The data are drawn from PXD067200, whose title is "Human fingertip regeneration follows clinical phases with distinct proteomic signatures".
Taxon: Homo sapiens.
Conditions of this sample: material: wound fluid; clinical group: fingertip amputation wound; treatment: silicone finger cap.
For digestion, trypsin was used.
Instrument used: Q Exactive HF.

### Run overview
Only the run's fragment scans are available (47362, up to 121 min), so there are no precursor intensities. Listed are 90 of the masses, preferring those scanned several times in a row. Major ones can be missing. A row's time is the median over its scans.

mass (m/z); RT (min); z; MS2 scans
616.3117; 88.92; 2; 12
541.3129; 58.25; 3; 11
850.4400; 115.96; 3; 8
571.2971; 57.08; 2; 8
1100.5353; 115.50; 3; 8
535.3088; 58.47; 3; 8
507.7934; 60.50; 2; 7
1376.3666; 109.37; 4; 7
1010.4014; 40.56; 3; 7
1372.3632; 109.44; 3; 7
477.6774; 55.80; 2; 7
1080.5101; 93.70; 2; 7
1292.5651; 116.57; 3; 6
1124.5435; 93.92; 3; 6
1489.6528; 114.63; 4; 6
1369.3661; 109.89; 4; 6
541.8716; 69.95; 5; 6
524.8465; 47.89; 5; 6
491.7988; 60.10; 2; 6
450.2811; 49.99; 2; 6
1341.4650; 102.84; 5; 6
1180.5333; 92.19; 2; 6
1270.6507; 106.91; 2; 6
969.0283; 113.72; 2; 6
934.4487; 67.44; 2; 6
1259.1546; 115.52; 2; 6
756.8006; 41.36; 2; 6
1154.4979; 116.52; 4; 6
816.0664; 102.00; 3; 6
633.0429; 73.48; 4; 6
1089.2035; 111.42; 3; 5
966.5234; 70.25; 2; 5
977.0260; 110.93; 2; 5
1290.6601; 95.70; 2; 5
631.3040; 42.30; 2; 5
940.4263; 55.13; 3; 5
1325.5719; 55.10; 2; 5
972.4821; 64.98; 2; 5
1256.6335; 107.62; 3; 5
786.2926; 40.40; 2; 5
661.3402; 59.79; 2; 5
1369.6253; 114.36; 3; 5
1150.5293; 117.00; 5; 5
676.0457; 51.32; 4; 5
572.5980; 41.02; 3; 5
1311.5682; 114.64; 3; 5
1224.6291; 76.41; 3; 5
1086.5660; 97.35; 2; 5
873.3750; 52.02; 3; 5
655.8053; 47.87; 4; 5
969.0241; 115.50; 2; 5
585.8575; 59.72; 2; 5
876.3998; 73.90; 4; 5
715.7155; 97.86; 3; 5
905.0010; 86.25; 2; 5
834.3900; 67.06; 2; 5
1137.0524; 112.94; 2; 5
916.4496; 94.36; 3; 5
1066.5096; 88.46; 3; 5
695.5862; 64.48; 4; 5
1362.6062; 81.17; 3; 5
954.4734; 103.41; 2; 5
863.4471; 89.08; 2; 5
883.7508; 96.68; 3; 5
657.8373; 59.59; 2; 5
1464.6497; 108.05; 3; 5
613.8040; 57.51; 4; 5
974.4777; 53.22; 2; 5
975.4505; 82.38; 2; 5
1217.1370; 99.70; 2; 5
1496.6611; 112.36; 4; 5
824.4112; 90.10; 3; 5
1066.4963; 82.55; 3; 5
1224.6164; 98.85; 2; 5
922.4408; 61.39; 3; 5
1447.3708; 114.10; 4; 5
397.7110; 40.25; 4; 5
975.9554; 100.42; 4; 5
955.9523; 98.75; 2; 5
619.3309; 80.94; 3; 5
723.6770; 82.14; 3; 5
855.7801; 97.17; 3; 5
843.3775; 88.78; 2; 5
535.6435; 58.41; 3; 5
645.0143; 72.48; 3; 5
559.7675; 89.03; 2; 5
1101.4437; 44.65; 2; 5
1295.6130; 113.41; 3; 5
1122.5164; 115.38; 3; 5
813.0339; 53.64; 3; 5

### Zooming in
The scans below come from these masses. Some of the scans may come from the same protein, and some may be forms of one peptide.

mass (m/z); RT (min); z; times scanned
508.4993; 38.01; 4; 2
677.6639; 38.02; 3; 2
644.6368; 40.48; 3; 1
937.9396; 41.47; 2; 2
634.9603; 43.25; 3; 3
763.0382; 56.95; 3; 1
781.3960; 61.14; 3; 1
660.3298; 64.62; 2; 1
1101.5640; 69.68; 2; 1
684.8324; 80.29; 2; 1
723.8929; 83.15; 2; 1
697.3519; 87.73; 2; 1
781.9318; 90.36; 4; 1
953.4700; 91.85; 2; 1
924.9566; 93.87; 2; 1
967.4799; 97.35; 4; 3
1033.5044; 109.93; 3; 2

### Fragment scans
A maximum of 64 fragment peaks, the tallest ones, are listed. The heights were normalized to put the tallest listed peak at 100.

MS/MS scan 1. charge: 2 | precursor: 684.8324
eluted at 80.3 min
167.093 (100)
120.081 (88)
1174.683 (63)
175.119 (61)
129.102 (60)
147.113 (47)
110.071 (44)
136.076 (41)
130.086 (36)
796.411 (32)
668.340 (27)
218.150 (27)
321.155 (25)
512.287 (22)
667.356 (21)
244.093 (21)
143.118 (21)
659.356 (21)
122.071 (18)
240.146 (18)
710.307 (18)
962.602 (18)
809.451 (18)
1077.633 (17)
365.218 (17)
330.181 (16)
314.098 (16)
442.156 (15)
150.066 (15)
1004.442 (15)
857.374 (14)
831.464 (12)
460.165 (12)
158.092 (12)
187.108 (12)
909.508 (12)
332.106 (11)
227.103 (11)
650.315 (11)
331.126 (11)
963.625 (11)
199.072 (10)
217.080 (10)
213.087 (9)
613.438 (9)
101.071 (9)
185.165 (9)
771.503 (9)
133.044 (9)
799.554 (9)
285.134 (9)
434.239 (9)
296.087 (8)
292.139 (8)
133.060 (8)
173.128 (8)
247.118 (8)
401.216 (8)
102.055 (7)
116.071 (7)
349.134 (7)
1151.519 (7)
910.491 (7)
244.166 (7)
Identified fragments: 101.071 -> imm(Q) | 110.071 -> imm(H) | 120.081 -> imm(F) | 129.102 -> y1-H2O | 130.086 -> y1-NH3 | 147.113 -> y1 | 199.072 -> b2-H2O | 217.080 -> b2 | 218.150 -> y2 | 314.098 -> b3-H2O | 330.181 -> y5++ | 332.106 -> b3 | 365.218 -> y3 | 442.156 -> b4-H2O | 460.165 -> b4 | 512.287 -> y4 | 659.356 -> y5 | 710.307 -> b6 | 796.411 -> y6 | 857.374 -> b7 | 909.508 -> y7 | 1004.442 -> b8 | 1151.519 -> b9
ID: TS[+27.9949]DQIHFFFAK
Est. probability: 60%
Also possible: T[+27.9949]SDQIHFFFAK - 15%; [+27.9949]-TSDQIHFFFAK - 10%
Too few site-determining ions to place the modification firmly.

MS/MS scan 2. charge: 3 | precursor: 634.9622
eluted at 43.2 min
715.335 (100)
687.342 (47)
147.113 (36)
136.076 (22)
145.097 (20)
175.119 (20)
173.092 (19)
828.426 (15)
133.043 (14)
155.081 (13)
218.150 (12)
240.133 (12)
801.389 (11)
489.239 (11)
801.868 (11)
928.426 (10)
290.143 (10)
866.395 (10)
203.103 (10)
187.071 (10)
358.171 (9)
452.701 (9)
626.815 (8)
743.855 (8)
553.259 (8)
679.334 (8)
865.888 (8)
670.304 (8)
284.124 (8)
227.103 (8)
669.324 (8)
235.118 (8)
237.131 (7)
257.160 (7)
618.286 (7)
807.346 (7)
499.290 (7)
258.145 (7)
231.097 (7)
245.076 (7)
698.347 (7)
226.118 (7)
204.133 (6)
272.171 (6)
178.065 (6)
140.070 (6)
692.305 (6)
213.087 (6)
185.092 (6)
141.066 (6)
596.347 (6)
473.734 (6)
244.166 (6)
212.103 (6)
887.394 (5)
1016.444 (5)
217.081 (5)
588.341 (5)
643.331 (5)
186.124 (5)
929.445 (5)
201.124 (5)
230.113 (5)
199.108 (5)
Identified fragments: 145.097 -> a2 | 155.081 -> b2-H2O | 173.092 -> b2 | 175.119 -> y1 | 284.124 -> b3-H2O | 358.171 -> y6++ | 489.239 -> y4 | 499.290 -> EQKI internal | 618.286 -> y5 | 679.334 -> y12++ | 715.335 -> y6 | 743.855 -> y13++ | 801.389 -> y14++ | 828.426 -> y7 | 865.888 -> y15++ | 866.395 -> y15++ M+1
ID: ATEDEGSEQKIPEAT[+27.9949]NR
Est. probability: 85%

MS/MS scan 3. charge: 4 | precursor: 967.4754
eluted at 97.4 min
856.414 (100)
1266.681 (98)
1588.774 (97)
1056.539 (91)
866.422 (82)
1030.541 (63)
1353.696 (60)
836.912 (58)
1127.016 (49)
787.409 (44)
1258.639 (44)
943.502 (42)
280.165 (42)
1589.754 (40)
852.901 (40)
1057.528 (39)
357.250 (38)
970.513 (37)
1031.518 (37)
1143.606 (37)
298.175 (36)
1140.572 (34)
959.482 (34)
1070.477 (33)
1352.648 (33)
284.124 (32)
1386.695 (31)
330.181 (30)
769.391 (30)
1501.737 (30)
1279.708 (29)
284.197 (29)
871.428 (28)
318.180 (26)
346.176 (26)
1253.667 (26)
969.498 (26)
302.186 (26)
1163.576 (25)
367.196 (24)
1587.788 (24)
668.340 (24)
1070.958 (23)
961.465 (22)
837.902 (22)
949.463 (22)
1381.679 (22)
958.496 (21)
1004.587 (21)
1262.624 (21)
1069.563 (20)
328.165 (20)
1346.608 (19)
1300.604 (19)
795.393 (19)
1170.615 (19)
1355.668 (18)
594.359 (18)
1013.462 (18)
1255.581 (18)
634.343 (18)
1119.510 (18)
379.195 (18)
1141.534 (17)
Identified fragments: 280.165 -> LSP-H2O internal | 298.175 -> LSP internal | 379.195 -> y3 | 668.340 -> y6 | 769.391 -> y7 | 856.414 -> y8 | 969.498 -> y9 | 1056.539 -> y10 | 1070.958 -> b18++ | 1141.534 -> y21-NH3++ | 1163.576 -> b31+++ | 1266.681 -> y12 | 1353.696 -> y13
ID: FATTFYQHLADSK[+58.0055]NDNDNIFLSPLSISTAFAMTK
Est. probability: 25%

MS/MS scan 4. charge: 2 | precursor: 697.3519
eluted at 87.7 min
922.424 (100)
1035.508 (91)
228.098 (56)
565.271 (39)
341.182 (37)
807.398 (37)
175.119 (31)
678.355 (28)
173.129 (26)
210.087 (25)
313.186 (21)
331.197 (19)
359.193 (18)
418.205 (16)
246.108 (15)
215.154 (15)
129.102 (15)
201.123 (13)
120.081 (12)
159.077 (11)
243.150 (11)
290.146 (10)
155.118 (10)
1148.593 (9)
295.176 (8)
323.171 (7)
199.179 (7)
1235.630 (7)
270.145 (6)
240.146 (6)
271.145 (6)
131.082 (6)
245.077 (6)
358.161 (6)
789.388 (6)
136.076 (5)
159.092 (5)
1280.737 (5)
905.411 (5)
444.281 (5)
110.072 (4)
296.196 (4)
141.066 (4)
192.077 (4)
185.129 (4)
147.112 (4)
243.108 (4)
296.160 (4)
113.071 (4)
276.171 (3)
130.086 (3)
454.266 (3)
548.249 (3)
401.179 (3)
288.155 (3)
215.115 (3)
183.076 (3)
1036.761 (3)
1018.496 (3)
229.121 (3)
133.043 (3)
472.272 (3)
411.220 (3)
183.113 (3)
Identified fragments: 120.081 -> imm(F) | 131.082 -> a2 | 141.066 -> b2-H2O | 159.077 -> b2 | 173.129 -> SI-CO internal | 175.119 -> y1 | 183.113 -> SI-H2O internal | 201.123 -> SI internal | 228.098 -> b3-H2O | 245.077 -> DE internal | 246.108 -> b3 | 270.145 -> SSI-H2O internal | 288.155 -> SSI internal | 290.146 -> y2 | 331.197 -> a4 | 341.182 -> b4-H2O | 358.161 -> IDE internal | 359.193 -> b4 | 401.179 -> y3-NH3 | 418.205 -> y3 | 444.281 -> a5 | 454.266 -> b5-H2O | 472.272 -> b5 | 548.249 -> y4-NH3 | 565.271 -> y4 | 678.355 -> y5 | 789.388 -> y6-H2O | 807.398 -> y6 | 922.424 -> y7 | 1035.508 -> y8 | 1148.593 -> y9 | 1235.630 -> y10
ID: ASSIIDELFQDR
Est. probability: 99%

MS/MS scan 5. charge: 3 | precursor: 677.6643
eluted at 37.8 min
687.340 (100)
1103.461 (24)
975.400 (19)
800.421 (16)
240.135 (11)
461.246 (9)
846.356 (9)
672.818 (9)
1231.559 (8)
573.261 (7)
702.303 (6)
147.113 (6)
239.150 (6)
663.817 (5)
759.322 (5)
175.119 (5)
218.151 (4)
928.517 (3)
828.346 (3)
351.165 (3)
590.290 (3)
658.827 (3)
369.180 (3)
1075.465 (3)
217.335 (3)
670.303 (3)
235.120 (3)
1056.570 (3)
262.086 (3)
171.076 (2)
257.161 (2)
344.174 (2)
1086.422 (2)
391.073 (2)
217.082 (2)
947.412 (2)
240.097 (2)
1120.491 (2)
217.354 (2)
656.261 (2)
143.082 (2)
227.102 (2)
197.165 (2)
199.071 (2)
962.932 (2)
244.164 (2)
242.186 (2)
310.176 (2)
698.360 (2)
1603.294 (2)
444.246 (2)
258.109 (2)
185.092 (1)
Identified fragments: 175.119 -> y1 | 199.071 -> SE-H2O internal | 217.082 -> SE internal | 227.102 -> PE internal | 240.097 -> EQ-H2O internal | 242.186 -> KI internal | 257.161 -> QK internal | 258.109 -> EQ internal | 344.174 -> y6++ | 461.246 -> y4 | 573.261 -> b5 | 590.290 -> y5 | 663.817 -> b12-H2O++ | 670.303 -> y6-NH3 | 672.818 -> b12++ | 687.340 -> y6 | 702.303 -> b6 | 759.322 -> b7 | 800.421 -> y7 | 828.346 -> b8-H2O | 846.356 -> b8 | 928.517 -> y8 | 975.400 -> b9 | 1056.570 -> y9 | 1086.422 -> b10-NH3 | 1103.461 -> b10 | 1231.559 -> b11
ID: [+27.9949]-KATEDEGSEQKIPEATNR
Est. probability: 55%
Also possible: KAT[+27.9949]EDEGSEQKIPEATNR - 30%
Too few site-determining ions to place the modification firmly.

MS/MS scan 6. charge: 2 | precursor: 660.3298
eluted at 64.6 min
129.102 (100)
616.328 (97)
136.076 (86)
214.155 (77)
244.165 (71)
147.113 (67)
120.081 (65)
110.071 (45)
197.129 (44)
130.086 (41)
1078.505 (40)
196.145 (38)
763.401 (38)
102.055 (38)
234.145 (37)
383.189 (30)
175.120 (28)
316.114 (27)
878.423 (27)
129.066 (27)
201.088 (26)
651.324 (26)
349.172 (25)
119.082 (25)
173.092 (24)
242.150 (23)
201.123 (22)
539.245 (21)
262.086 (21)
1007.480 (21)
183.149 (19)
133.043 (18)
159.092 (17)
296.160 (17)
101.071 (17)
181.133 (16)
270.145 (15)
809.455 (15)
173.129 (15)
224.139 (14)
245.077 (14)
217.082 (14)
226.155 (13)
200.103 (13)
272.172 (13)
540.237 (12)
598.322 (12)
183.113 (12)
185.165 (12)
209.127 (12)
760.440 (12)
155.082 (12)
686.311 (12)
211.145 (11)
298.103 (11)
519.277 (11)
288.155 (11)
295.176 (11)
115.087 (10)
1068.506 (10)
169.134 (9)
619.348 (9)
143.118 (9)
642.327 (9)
Identified fragments: 101.071 -> a1 | 102.055 -> imm(E) | 120.081 -> imm(F) | 129.102 -> y1-H2O | 130.086 -> y1-NH3 | 147.113 -> y1 | 155.082 -> PG internal | 173.092 -> AE-CO internal | 201.088 -> AE internal | 214.155 -> a2 | 217.082 -> ED-CO internal | 224.139 -> b2-H2O | 234.145 -> y2 | 242.150 -> b2 | 245.077 -> ED internal | 295.176 -> b3-H2O | 296.160 -> b3-NH3 | 298.103 -> AED-H2O internal | 316.114 -> AED internal | 349.172 -> y3 | 519.277 -> y5 | 539.245 -> b5-H2O | 598.322 -> y6-H2O | 616.328 -> y6 | 651.324 -> precursor-H2O++ | 686.311 -> b6-H2O | 763.401 -> y7 | 878.423 -> y8 | 1068.506 -> b10-H2O | 1078.505 -> y10
ID: QIAEDFPGIDSK
Est. probability: 99%

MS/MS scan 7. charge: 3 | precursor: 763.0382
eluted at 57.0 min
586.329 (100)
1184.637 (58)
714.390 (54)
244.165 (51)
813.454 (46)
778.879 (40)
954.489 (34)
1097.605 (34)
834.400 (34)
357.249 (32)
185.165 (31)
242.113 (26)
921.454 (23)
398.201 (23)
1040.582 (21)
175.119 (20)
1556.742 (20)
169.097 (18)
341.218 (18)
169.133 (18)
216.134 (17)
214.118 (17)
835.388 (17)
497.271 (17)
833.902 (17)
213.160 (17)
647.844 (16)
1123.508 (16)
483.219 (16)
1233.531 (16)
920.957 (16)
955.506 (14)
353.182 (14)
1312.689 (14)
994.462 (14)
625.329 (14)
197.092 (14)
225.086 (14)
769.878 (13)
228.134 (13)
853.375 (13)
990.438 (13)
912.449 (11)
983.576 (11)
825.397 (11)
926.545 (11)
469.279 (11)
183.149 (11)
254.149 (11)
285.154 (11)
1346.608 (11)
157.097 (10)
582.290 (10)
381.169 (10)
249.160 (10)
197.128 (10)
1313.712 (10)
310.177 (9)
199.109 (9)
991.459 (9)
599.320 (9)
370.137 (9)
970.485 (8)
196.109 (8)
Identified fragments: nothing assigned
ID: not identified

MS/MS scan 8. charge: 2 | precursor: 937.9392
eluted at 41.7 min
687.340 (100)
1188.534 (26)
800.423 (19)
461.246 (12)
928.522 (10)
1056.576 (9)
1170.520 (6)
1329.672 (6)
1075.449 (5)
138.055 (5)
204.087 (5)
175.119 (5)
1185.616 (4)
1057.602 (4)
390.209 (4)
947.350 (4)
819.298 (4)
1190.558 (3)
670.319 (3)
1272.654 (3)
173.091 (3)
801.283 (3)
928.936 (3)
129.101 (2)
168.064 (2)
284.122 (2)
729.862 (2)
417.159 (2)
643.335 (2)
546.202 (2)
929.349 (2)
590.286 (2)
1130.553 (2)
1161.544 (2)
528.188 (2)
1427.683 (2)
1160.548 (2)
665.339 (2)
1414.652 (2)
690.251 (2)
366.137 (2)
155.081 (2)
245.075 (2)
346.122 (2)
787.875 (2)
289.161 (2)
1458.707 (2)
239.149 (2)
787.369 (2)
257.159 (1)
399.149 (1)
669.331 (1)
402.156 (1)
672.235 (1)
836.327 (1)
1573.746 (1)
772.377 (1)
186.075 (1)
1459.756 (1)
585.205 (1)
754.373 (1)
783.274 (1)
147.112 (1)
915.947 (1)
Compared with scan 2, the neutral mass is about 28.00 Da lighter. Recurring here: that scan's b2 and y1. Shifted by that mass, divided by the ion's charge: scan 2's y4 to 461.246, y5 to 590.286, y6 to 687.340, y7 to 800.423, y12++ to 665.339.
Identified fragments: 155.081 -> b2-H2O | 173.091 -> b2 | 175.119 -> y1 | 245.075 -> ED internal | 257.159 -> QK internal | 284.122 -> b3-H2O | 289.161 -> y2 | 346.122 -> TED internal | 390.209 -> y3 | 399.149 -> b4-H2O | 417.159 -> b4 | 461.246 -> y4 | 528.188 -> b5-H2O | 546.202 -> b5 | 585.205 -> b6-H2O | 590.286 -> y5 | 665.339 -> y12++ | 669.331 -> y6-H2O | 670.319 -> y6-NH3 | 672.235 -> b7-H2O | 687.340 -> y6 | 690.251 -> b7 | 729.862 -> y13++ | 787.369 -> y14++ | 787.875 -> y14++ M+1 | 800.423 -> y7 | 801.283 -> b8-H2O | 819.298 -> b8 | 928.522 -> y8 | 928.936 -> precursor-H2O++ | 929.349 -> b9-H2O | 947.350 -> b9 | 1056.576 -> y9 | 1075.449 -> b10 | 1170.520 -> b11-H2O | 1185.616 -> y10 | 1188.534 -> b11 | 1272.654 -> y11 | 1329.672 -> y12 | 1414.652 -> b13 | 1458.707 -> y13 | 1573.746 -> y14
ID: ATEDEGSEQKIPEATNR
Est. probability: 99%

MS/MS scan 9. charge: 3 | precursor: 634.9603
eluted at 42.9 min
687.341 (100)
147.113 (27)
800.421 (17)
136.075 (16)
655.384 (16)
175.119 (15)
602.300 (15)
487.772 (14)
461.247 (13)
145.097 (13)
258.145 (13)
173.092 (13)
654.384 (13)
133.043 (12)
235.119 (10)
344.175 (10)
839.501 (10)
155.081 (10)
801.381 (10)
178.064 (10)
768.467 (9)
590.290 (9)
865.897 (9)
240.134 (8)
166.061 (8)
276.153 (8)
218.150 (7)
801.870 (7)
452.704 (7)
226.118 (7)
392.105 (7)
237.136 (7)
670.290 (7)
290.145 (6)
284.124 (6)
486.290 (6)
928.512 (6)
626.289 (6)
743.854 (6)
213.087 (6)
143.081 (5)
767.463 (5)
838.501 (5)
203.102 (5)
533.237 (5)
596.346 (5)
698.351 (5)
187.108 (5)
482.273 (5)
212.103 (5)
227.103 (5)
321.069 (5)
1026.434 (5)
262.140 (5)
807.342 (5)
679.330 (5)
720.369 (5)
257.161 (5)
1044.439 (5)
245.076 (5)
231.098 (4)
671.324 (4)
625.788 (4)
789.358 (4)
The same precursor as scan 2 and at about the same time. A modification may sit on another residue here, which would move the fragments between the two sites. The peaks in common include that scan's b2, y1, y12++, y13++, y14++ and y15++.
Identified fragments: 145.097 -> a2 | 155.081 -> b2-H2O | 173.092 -> b2 | 175.119 -> y1 | 284.124 -> b3-H2O | 344.175 -> y6++ | 461.247 -> y4 | 590.290 -> y5 | 679.330 -> y12++ | 687.341 -> y6 | 743.854 -> y13++ | 800.421 -> y7 | 801.381 -> y14++ | 865.897 -> y15++ | 928.512 -> y8
ID: ATEDEGS[+27.9949]EQKIPEATNR
Est. probability: 85%

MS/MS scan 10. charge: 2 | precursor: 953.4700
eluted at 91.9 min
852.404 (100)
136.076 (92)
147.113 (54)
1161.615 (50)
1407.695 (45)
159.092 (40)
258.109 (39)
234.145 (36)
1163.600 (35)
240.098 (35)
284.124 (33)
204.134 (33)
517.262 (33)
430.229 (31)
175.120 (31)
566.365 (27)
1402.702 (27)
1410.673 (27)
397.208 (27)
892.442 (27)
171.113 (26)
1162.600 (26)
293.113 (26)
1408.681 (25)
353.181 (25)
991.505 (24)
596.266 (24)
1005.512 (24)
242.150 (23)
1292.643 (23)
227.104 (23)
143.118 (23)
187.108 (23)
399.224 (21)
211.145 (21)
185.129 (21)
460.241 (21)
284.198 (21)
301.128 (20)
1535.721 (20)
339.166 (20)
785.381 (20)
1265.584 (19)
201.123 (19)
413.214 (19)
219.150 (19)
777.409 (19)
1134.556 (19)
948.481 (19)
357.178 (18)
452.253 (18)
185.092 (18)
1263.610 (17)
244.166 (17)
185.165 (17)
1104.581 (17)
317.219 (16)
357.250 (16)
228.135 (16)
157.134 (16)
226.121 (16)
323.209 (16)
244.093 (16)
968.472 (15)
Identified fragments: 187.108 -> y1-NH3 | 204.134 -> y1 | 240.098 -> b2-H2O | 258.109 -> b2 | 353.181 -> b3-H2O | 357.178 -> LQD internal | 430.229 -> y3 | 517.262 -> y4 | 596.266 -> b5-H2O | 777.409 -> y6 | 892.442 -> y7 | 991.505 -> y8 | 1104.581 -> y9 | 1161.615 -> y10 | 1292.643 -> y11 | 1407.695 -> y12 | 1535.721 -> y13
ID: EQLQDMGLVDLFSPEK[+57.0215]
Est. probability: 50%
Also possible: EQLQDMGLVDLFSPE[+57.0215]K - 25%
Too few site-determining ions to place the modification firmly.

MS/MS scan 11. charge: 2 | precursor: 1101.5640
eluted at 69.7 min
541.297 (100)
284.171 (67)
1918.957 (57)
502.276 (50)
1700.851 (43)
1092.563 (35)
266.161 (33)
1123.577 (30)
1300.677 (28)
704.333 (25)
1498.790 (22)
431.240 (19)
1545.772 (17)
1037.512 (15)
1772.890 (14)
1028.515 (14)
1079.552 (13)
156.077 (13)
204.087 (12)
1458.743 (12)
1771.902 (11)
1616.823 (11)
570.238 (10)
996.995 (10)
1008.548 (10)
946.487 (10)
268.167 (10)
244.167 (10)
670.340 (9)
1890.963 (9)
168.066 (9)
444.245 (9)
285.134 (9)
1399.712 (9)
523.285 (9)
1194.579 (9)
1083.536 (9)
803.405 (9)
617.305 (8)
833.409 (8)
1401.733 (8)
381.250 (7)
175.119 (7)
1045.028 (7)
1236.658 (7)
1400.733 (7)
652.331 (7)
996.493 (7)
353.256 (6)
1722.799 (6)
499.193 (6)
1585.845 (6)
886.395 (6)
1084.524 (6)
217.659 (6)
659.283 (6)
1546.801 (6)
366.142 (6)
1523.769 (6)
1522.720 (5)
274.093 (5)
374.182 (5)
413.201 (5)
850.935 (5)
Identified fragments: 266.161 -> y2-H2O | 268.167 -> b3 | 284.171 -> y2 | 285.134 -> FH internal | 353.256 -> a4 | 381.250 -> b4 | 431.240 -> y3 | 502.276 -> y4 | 617.305 -> y5 | 704.333 -> y6 | 803.405 -> y7 | 850.935 -> b16++ | 996.493 -> y18++ | 996.995 -> y18++ M+1 | 1008.548 -> b10 | 1028.515 -> b19++ | 1045.028 -> y19++ | 1079.552 -> y9 | 1092.563 -> precursor-H2O++ | 1123.577 -> b11 | 1194.579 -> y10 | 1236.658 -> b12 | 1399.712 -> b13 | 1498.790 -> b14 | 1522.720 -> y13 | 1700.851 -> b16 | 1722.799 -> y15 | 1771.902 -> b17 | 1890.963 -> a18 | 1918.957 -> b18
ID: LPGIVAEGRDDLYVSDAFHK
Est. probability: 99%

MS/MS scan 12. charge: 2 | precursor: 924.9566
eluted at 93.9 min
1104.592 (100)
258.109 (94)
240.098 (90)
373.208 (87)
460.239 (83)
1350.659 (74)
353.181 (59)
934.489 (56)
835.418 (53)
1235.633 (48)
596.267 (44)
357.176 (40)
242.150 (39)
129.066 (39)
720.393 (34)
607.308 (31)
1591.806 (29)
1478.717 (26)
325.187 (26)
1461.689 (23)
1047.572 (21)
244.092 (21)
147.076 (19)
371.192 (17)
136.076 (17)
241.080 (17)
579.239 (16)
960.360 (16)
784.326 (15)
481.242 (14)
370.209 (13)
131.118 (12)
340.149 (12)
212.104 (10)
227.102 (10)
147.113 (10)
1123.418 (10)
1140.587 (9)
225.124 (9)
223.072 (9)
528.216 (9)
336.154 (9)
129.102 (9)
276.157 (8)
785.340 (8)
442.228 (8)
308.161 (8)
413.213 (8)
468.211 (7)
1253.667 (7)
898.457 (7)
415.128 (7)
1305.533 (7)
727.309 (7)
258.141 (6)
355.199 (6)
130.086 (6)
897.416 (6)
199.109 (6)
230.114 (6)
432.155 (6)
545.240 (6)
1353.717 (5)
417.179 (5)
Identified fragments: 129.102 -> y1-H2O | 130.086 -> y1-NH3 | 147.113 -> y1 | 199.109 -> PE-CO internal | 227.102 -> PE internal | 230.114 -> a2 | 240.098 -> b2-H2O | 241.080 -> b2-NH3 | 242.150 -> QL internal | 244.092 -> QD internal | 258.109 -> b2 | 276.157 -> y2 | 353.181 -> b3-H2O | 355.199 -> y3-H2O | 357.176 -> LQD internal | 370.209 -> QLQ internal | 371.192 -> b3 | 373.208 -> y3 | 417.179 -> DMGL internal | 432.155 -> QDMG internal | 442.228 -> y4-H2O | 460.239 -> y4 | 481.242 -> b4-H2O | 596.267 -> b5-H2O | 607.308 -> y5 | 720.393 -> y6 | 727.309 -> b6-H2O | 784.326 -> b7-H2O | 835.418 -> y7 | 897.416 -> b8-H2O | 934.489 -> y8 | 1047.572 -> y9 | 1104.592 -> y10 | 1235.633 -> y11 | 1350.659 -> y12 | 1461.689 -> y13-NH3 | 1478.717 -> y13 | 1591.806 -> y14
ID: EQLQDMGLVDLFSPEK
Est. probability: 99%

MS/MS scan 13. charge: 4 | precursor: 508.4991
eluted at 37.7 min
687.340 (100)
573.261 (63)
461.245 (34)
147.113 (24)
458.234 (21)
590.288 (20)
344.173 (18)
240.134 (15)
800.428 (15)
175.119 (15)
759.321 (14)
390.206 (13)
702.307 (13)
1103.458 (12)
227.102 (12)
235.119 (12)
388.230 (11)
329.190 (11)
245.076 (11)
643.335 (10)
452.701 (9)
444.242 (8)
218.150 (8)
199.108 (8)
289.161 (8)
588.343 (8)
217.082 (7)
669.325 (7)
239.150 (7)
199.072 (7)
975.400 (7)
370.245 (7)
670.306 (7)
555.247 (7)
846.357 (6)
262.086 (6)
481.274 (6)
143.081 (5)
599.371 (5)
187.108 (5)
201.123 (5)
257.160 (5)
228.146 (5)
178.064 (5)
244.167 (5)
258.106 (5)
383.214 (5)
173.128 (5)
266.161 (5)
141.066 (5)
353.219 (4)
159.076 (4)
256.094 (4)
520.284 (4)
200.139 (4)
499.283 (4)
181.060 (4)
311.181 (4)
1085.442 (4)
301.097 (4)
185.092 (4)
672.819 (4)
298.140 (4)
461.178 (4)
Relative to scan 9, this peptide measures about 128.11 Da heavier. Shared peaks include scan 9's y1, y4, y5, y6, y6++ and y7.
Identified fragments: 175.119 -> y1 | 199.072 -> SE-H2O internal | 199.108 -> PE-CO internal | 200.139 -> b2 | 217.082 -> SE internal | 227.102 -> PE internal | 245.076 -> ED internal | 257.160 -> QK internal | 258.106 -> EQ internal | 289.161 -> y2 | 298.140 -> PEA internal | 344.173 -> y6++ | 370.245 -> QKI internal | 390.206 -> y3 | 461.245 -> y4 | 520.284 -> y9-NH3++ | 555.247 -> b5-H2O | 573.261 -> b5 | 590.288 -> y5 | 669.325 -> y6-H2O | 670.306 -> y6-NH3 | 672.819 -> b12++ | 687.340 -> y6 | 702.307 -> b6 | 759.321 -> b7 | 800.428 -> y7 | 846.357 -> b8 | 975.400 -> b9 | 1085.442 -> b10-H2O | 1103.458 -> b10
ID: KAT[+27.9949]EDEGSEQKIPEATNR
Est. probability: 65%
Also possible: [+27.9949]-KATEDEGSEQKIPEATNR - 20%
Too few site-determining ions to place the modification firmly.

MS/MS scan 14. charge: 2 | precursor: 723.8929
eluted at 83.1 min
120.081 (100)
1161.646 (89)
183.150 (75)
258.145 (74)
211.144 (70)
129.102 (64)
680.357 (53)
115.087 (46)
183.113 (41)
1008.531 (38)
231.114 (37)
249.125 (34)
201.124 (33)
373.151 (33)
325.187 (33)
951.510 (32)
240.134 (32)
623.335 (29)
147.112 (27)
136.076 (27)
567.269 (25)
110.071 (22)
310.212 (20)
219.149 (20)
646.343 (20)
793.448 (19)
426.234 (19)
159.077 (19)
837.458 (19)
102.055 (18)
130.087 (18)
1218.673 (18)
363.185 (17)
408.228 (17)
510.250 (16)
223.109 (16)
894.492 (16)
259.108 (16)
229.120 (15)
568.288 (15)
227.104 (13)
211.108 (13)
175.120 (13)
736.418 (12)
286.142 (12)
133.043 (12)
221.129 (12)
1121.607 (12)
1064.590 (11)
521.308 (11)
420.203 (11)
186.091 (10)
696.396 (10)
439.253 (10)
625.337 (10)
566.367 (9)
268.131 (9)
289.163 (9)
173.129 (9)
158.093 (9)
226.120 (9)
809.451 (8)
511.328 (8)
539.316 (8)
Identified fragments: 102.055 -> a1 | 120.081 -> imm(F) | 158.093 -> y1-NH3 | 175.120 -> y1 | 201.124 -> a2 | 211.108 -> b2-H2O | 229.120 -> b2 | 310.212 -> VPL internal | 325.187 -> PLN internal | 420.203 -> y3 | 426.234 -> PLNT internal | 439.253 -> b4 | 539.316 -> PLNTI internal | 567.269 -> y4 | 680.357 -> y5 | 793.448 -> y6 | 894.492 -> y7 | 1008.531 -> y8 | 1121.607 -> y9 | 1218.673 -> y10
ID: EVPLNTIIFM[+57.0215]GR
Est. probability: 45%

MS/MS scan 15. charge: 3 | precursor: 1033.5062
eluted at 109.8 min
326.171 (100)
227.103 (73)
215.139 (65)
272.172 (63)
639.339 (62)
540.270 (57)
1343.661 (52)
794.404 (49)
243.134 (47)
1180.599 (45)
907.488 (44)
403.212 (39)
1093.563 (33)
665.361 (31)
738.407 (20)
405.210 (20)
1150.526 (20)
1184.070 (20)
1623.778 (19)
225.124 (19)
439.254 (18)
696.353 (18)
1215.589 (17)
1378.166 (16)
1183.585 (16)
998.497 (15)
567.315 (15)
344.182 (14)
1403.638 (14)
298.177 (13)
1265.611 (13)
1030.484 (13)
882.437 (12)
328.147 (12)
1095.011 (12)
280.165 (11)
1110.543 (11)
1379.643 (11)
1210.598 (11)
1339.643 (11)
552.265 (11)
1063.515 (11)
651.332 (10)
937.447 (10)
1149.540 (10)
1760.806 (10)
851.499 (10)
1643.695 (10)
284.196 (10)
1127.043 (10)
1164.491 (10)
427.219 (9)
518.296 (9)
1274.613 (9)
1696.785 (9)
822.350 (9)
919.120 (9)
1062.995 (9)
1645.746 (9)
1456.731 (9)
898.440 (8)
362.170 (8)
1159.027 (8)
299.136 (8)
Identified fragments: 215.139 -> a2 | 225.124 -> b2-H2O | 227.103 -> PE internal | 243.134 -> b2 | 272.172 -> y2 | 326.171 -> b3-H2O | 344.182 -> b3 | 403.212 -> y3 | 427.219 -> TPEV internal | 439.254 -> PEVL internal | 540.270 -> y4 | 552.265 -> b5-H2O | 567.315 -> PEVLQ internal | 639.339 -> y5 | 651.332 -> b6-H2O | 696.353 -> PEVLQE internal | 738.407 -> y6 | 851.499 -> y7 | 937.447 -> y15++ | 1030.484 -> y16++ | 1095.011 -> y17++ | 1127.043 -> y18-CH4SO++ | 1150.526 -> y18-NH3++ | 1159.027 -> y18++ | 1183.585 -> y19-CH4SO++ | 1215.589 -> y19++ | 1274.613 -> y10 | 1339.643 -> b22-H2O++ | 1378.166 -> y22++ | 1403.638 -> y11 | 1760.806 -> y14
ID: ELTPEVLQEWLDELEEM[+15.9949]M[+15.9949]LVVHMPR
Est. probability: 99%

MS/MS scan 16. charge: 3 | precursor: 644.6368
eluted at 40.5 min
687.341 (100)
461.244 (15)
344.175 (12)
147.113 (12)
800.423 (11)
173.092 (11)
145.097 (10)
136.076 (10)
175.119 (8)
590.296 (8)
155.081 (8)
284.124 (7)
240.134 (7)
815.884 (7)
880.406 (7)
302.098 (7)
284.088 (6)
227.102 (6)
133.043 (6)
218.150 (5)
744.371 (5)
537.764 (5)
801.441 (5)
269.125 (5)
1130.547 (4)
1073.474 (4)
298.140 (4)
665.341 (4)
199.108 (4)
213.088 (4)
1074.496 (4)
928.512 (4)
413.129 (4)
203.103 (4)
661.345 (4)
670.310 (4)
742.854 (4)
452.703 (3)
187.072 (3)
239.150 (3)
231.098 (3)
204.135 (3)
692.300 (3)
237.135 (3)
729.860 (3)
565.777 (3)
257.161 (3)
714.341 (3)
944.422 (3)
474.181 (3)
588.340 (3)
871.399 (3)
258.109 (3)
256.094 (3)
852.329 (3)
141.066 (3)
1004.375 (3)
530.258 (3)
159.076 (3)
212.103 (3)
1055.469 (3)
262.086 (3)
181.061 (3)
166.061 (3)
Against scan 8, the neutral mass is about 57.02 Da heavier. Recurring here: that scan's y1, y4, y5, y6, y7, y8, y12++ and y13++. Moved by the same mass, divided by the ion's charge: scan 8's b4 to 474.181, b9 to 1004.375, y14++ to 815.884.
Identified fragments: 145.097 -> a2 | 155.081 -> b2-H2O | 159.076 -> EG-CO internal | 173.092 -> b2 | 175.119 -> y1 | 187.072 -> EG internal | 199.108 -> PE-CO internal | 203.103 -> TE-CO internal | 213.088 -> TE-H2O internal | 227.102 -> PE internal | 231.098 -> TE internal | 257.161 -> QK internal | 258.109 -> EQ internal | 284.088 -> ED[+57.0215]-H2O internal | 284.124 -> b3-H2O | 298.140 -> PEA internal | 302.098 -> ED[+57.0215] internal | 344.175 -> y6++ | 461.244 -> y4 | 474.181 -> b4 | 590.296 -> y5 | 665.341 -> y12++ | 670.310 -> y6-NH3 | 687.341 -> y6 | 729.860 -> y13++ | 800.423 -> y7 | 815.884 -> y14++ | 871.399 -> y15-H2O++ | 880.406 -> y15++ | 928.512 -> y8 | 1004.375 -> b9
ID: ATED[+57.0215]EGSEQKIPEATNR
Est. probability: 90%

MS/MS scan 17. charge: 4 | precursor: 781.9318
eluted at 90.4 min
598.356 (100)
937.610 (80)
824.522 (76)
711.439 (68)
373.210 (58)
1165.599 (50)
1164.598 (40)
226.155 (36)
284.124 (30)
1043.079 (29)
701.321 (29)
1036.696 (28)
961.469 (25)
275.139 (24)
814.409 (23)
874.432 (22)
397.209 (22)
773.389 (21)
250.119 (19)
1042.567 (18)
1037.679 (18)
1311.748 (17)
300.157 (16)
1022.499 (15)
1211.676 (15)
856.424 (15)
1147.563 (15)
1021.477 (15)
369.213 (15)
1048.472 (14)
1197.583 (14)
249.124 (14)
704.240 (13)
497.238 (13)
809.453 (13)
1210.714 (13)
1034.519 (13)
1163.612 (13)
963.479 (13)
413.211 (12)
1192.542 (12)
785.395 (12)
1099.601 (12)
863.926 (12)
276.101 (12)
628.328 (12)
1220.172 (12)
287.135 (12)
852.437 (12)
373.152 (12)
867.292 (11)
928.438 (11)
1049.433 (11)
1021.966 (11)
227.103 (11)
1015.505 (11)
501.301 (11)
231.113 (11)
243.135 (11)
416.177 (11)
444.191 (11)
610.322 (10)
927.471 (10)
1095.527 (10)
Identified fragments: 287.135 -> GTQ internal | 300.157 -> b3 | 373.210 -> y3 | 416.177 -> EGTQ internal | 501.301 -> y4 | 598.356 -> y5 | 711.439 -> y6 | 824.522 -> y7 | 927.471 -> b9 | 937.610 -> y8 | 1036.696 -> y9 | 1043.079 -> y18++ | 1099.601 -> y19++ | 1211.676 -> y21-H2O++
ID: VAEGTQVLELPFKGDDIT[+27.9949]M[+15.9949]VLILPKPEK
Est. probability: 30%
Also possible: VAEGTQVLELPFK[+27.9949]GDDITM[+15.9949]VLILPKPEK - 5%
Too few site-determining ions to place the modification firmly.

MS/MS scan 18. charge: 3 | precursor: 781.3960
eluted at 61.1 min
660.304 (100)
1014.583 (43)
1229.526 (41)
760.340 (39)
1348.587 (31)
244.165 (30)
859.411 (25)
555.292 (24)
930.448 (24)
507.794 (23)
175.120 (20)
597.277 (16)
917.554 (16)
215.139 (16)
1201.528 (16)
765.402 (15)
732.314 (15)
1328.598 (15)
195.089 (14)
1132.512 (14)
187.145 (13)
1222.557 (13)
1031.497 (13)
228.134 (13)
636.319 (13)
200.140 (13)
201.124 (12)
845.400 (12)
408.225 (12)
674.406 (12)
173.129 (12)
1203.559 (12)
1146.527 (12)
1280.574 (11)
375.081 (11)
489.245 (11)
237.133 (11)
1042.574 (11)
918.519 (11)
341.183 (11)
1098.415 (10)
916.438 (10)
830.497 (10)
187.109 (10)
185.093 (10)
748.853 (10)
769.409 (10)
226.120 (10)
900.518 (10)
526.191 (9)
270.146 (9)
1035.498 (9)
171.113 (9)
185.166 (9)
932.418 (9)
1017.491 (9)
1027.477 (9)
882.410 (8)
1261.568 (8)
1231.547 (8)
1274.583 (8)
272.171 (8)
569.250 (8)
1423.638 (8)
Identified fragments: 173.129 -> y3++ | 201.124 -> b2 | 507.794 -> y10++ | 674.406 -> y6 | 830.497 -> y8 | 1014.583 -> y10 | 1027.477 -> b10 | 1201.528 -> a12 | 1229.526 -> b12 | 1328.598 -> b13
ID: VTTVASHTS[+27.9949]DSDVPSGVTEVVVK
Est. probability: 10%
Also possible: VTTVAS[+27.9949]HTSDSDVPSGVTEVVVK - 10%; VTT[+27.9949]VASHTSDSDVPSGVTEVVVK - 5%; VTTVASHT[+27.9949]SDSDVPSGVTEVVVK - 5%
Too few site-determining ions to place the modification firmly.

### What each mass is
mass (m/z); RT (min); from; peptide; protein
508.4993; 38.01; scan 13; KAT[+27.9949]EDEGSEQKIPEATNR (site uncertain); SERPINC1
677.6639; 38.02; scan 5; [+27.9949]-KATEDEGSEQKIPEATNR (site uncertain); SERPINC1
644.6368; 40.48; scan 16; ATED[+57.0215]EGSEQKIPEATNR; SERPINC1
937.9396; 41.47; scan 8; ATEDEGSEQKIPEATNR; SERPINC1
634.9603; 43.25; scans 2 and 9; ATEDEGSEQKIPEAT[+27.9949]NR; SERPINC1
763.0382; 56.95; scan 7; unknown; -
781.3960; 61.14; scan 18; VTTVASHTS[+27.9949]DSDVPSGVTEVVVK (only a guess); CLU, if the peptide is right
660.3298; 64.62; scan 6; QIAEDFPGIDSK; MMP3
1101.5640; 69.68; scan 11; LPGIVAEGRDDLYVSDAFHK; SERPINC1
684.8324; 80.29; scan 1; TS[+27.9949]DQIHFFFAK (site uncertain); SERPINC1
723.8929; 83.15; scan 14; EVPLNTIIFM[+57.0215]GR (only a guess); SERPINC1, if the peptide is right
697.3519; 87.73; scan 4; ASSIIDELFQDR; CLU
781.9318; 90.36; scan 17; VAEGTQVLELPFKGDDIT[+27.9949]M[+15.9949]VLILPKPEK (only a guess); SERPINC1, if the peptide is right
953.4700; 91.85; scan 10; EQLQDMGLVDLFSPEK[+57.0215] (only a guess); SERPINC1, if the peptide is right
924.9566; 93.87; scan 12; EQLQDMGLVDLFSPEK; SERPINC1
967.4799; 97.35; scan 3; FATTFYQHLADSK[+58.0055]NDNDNIFLSPLSISTAFAMTK (only a guess); SERPINC1, if the peptide is right
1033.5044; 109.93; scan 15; ELTPEVLQEWLDELEEM[+15.9949]M[+15.9949]LVVHMPR; SERPINC1

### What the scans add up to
- Scans 1, 2, 5, 8, 9, 11, 12, 13, 15 and 16: 6 peptides of Antithrombin-III (SERPINC1, P01008). These scans cover residues 61-78, 147-157, 330-354, 365-380 and 383-402 of its 464 residues. Scans 3, 10, 14 and 17 may belong here too.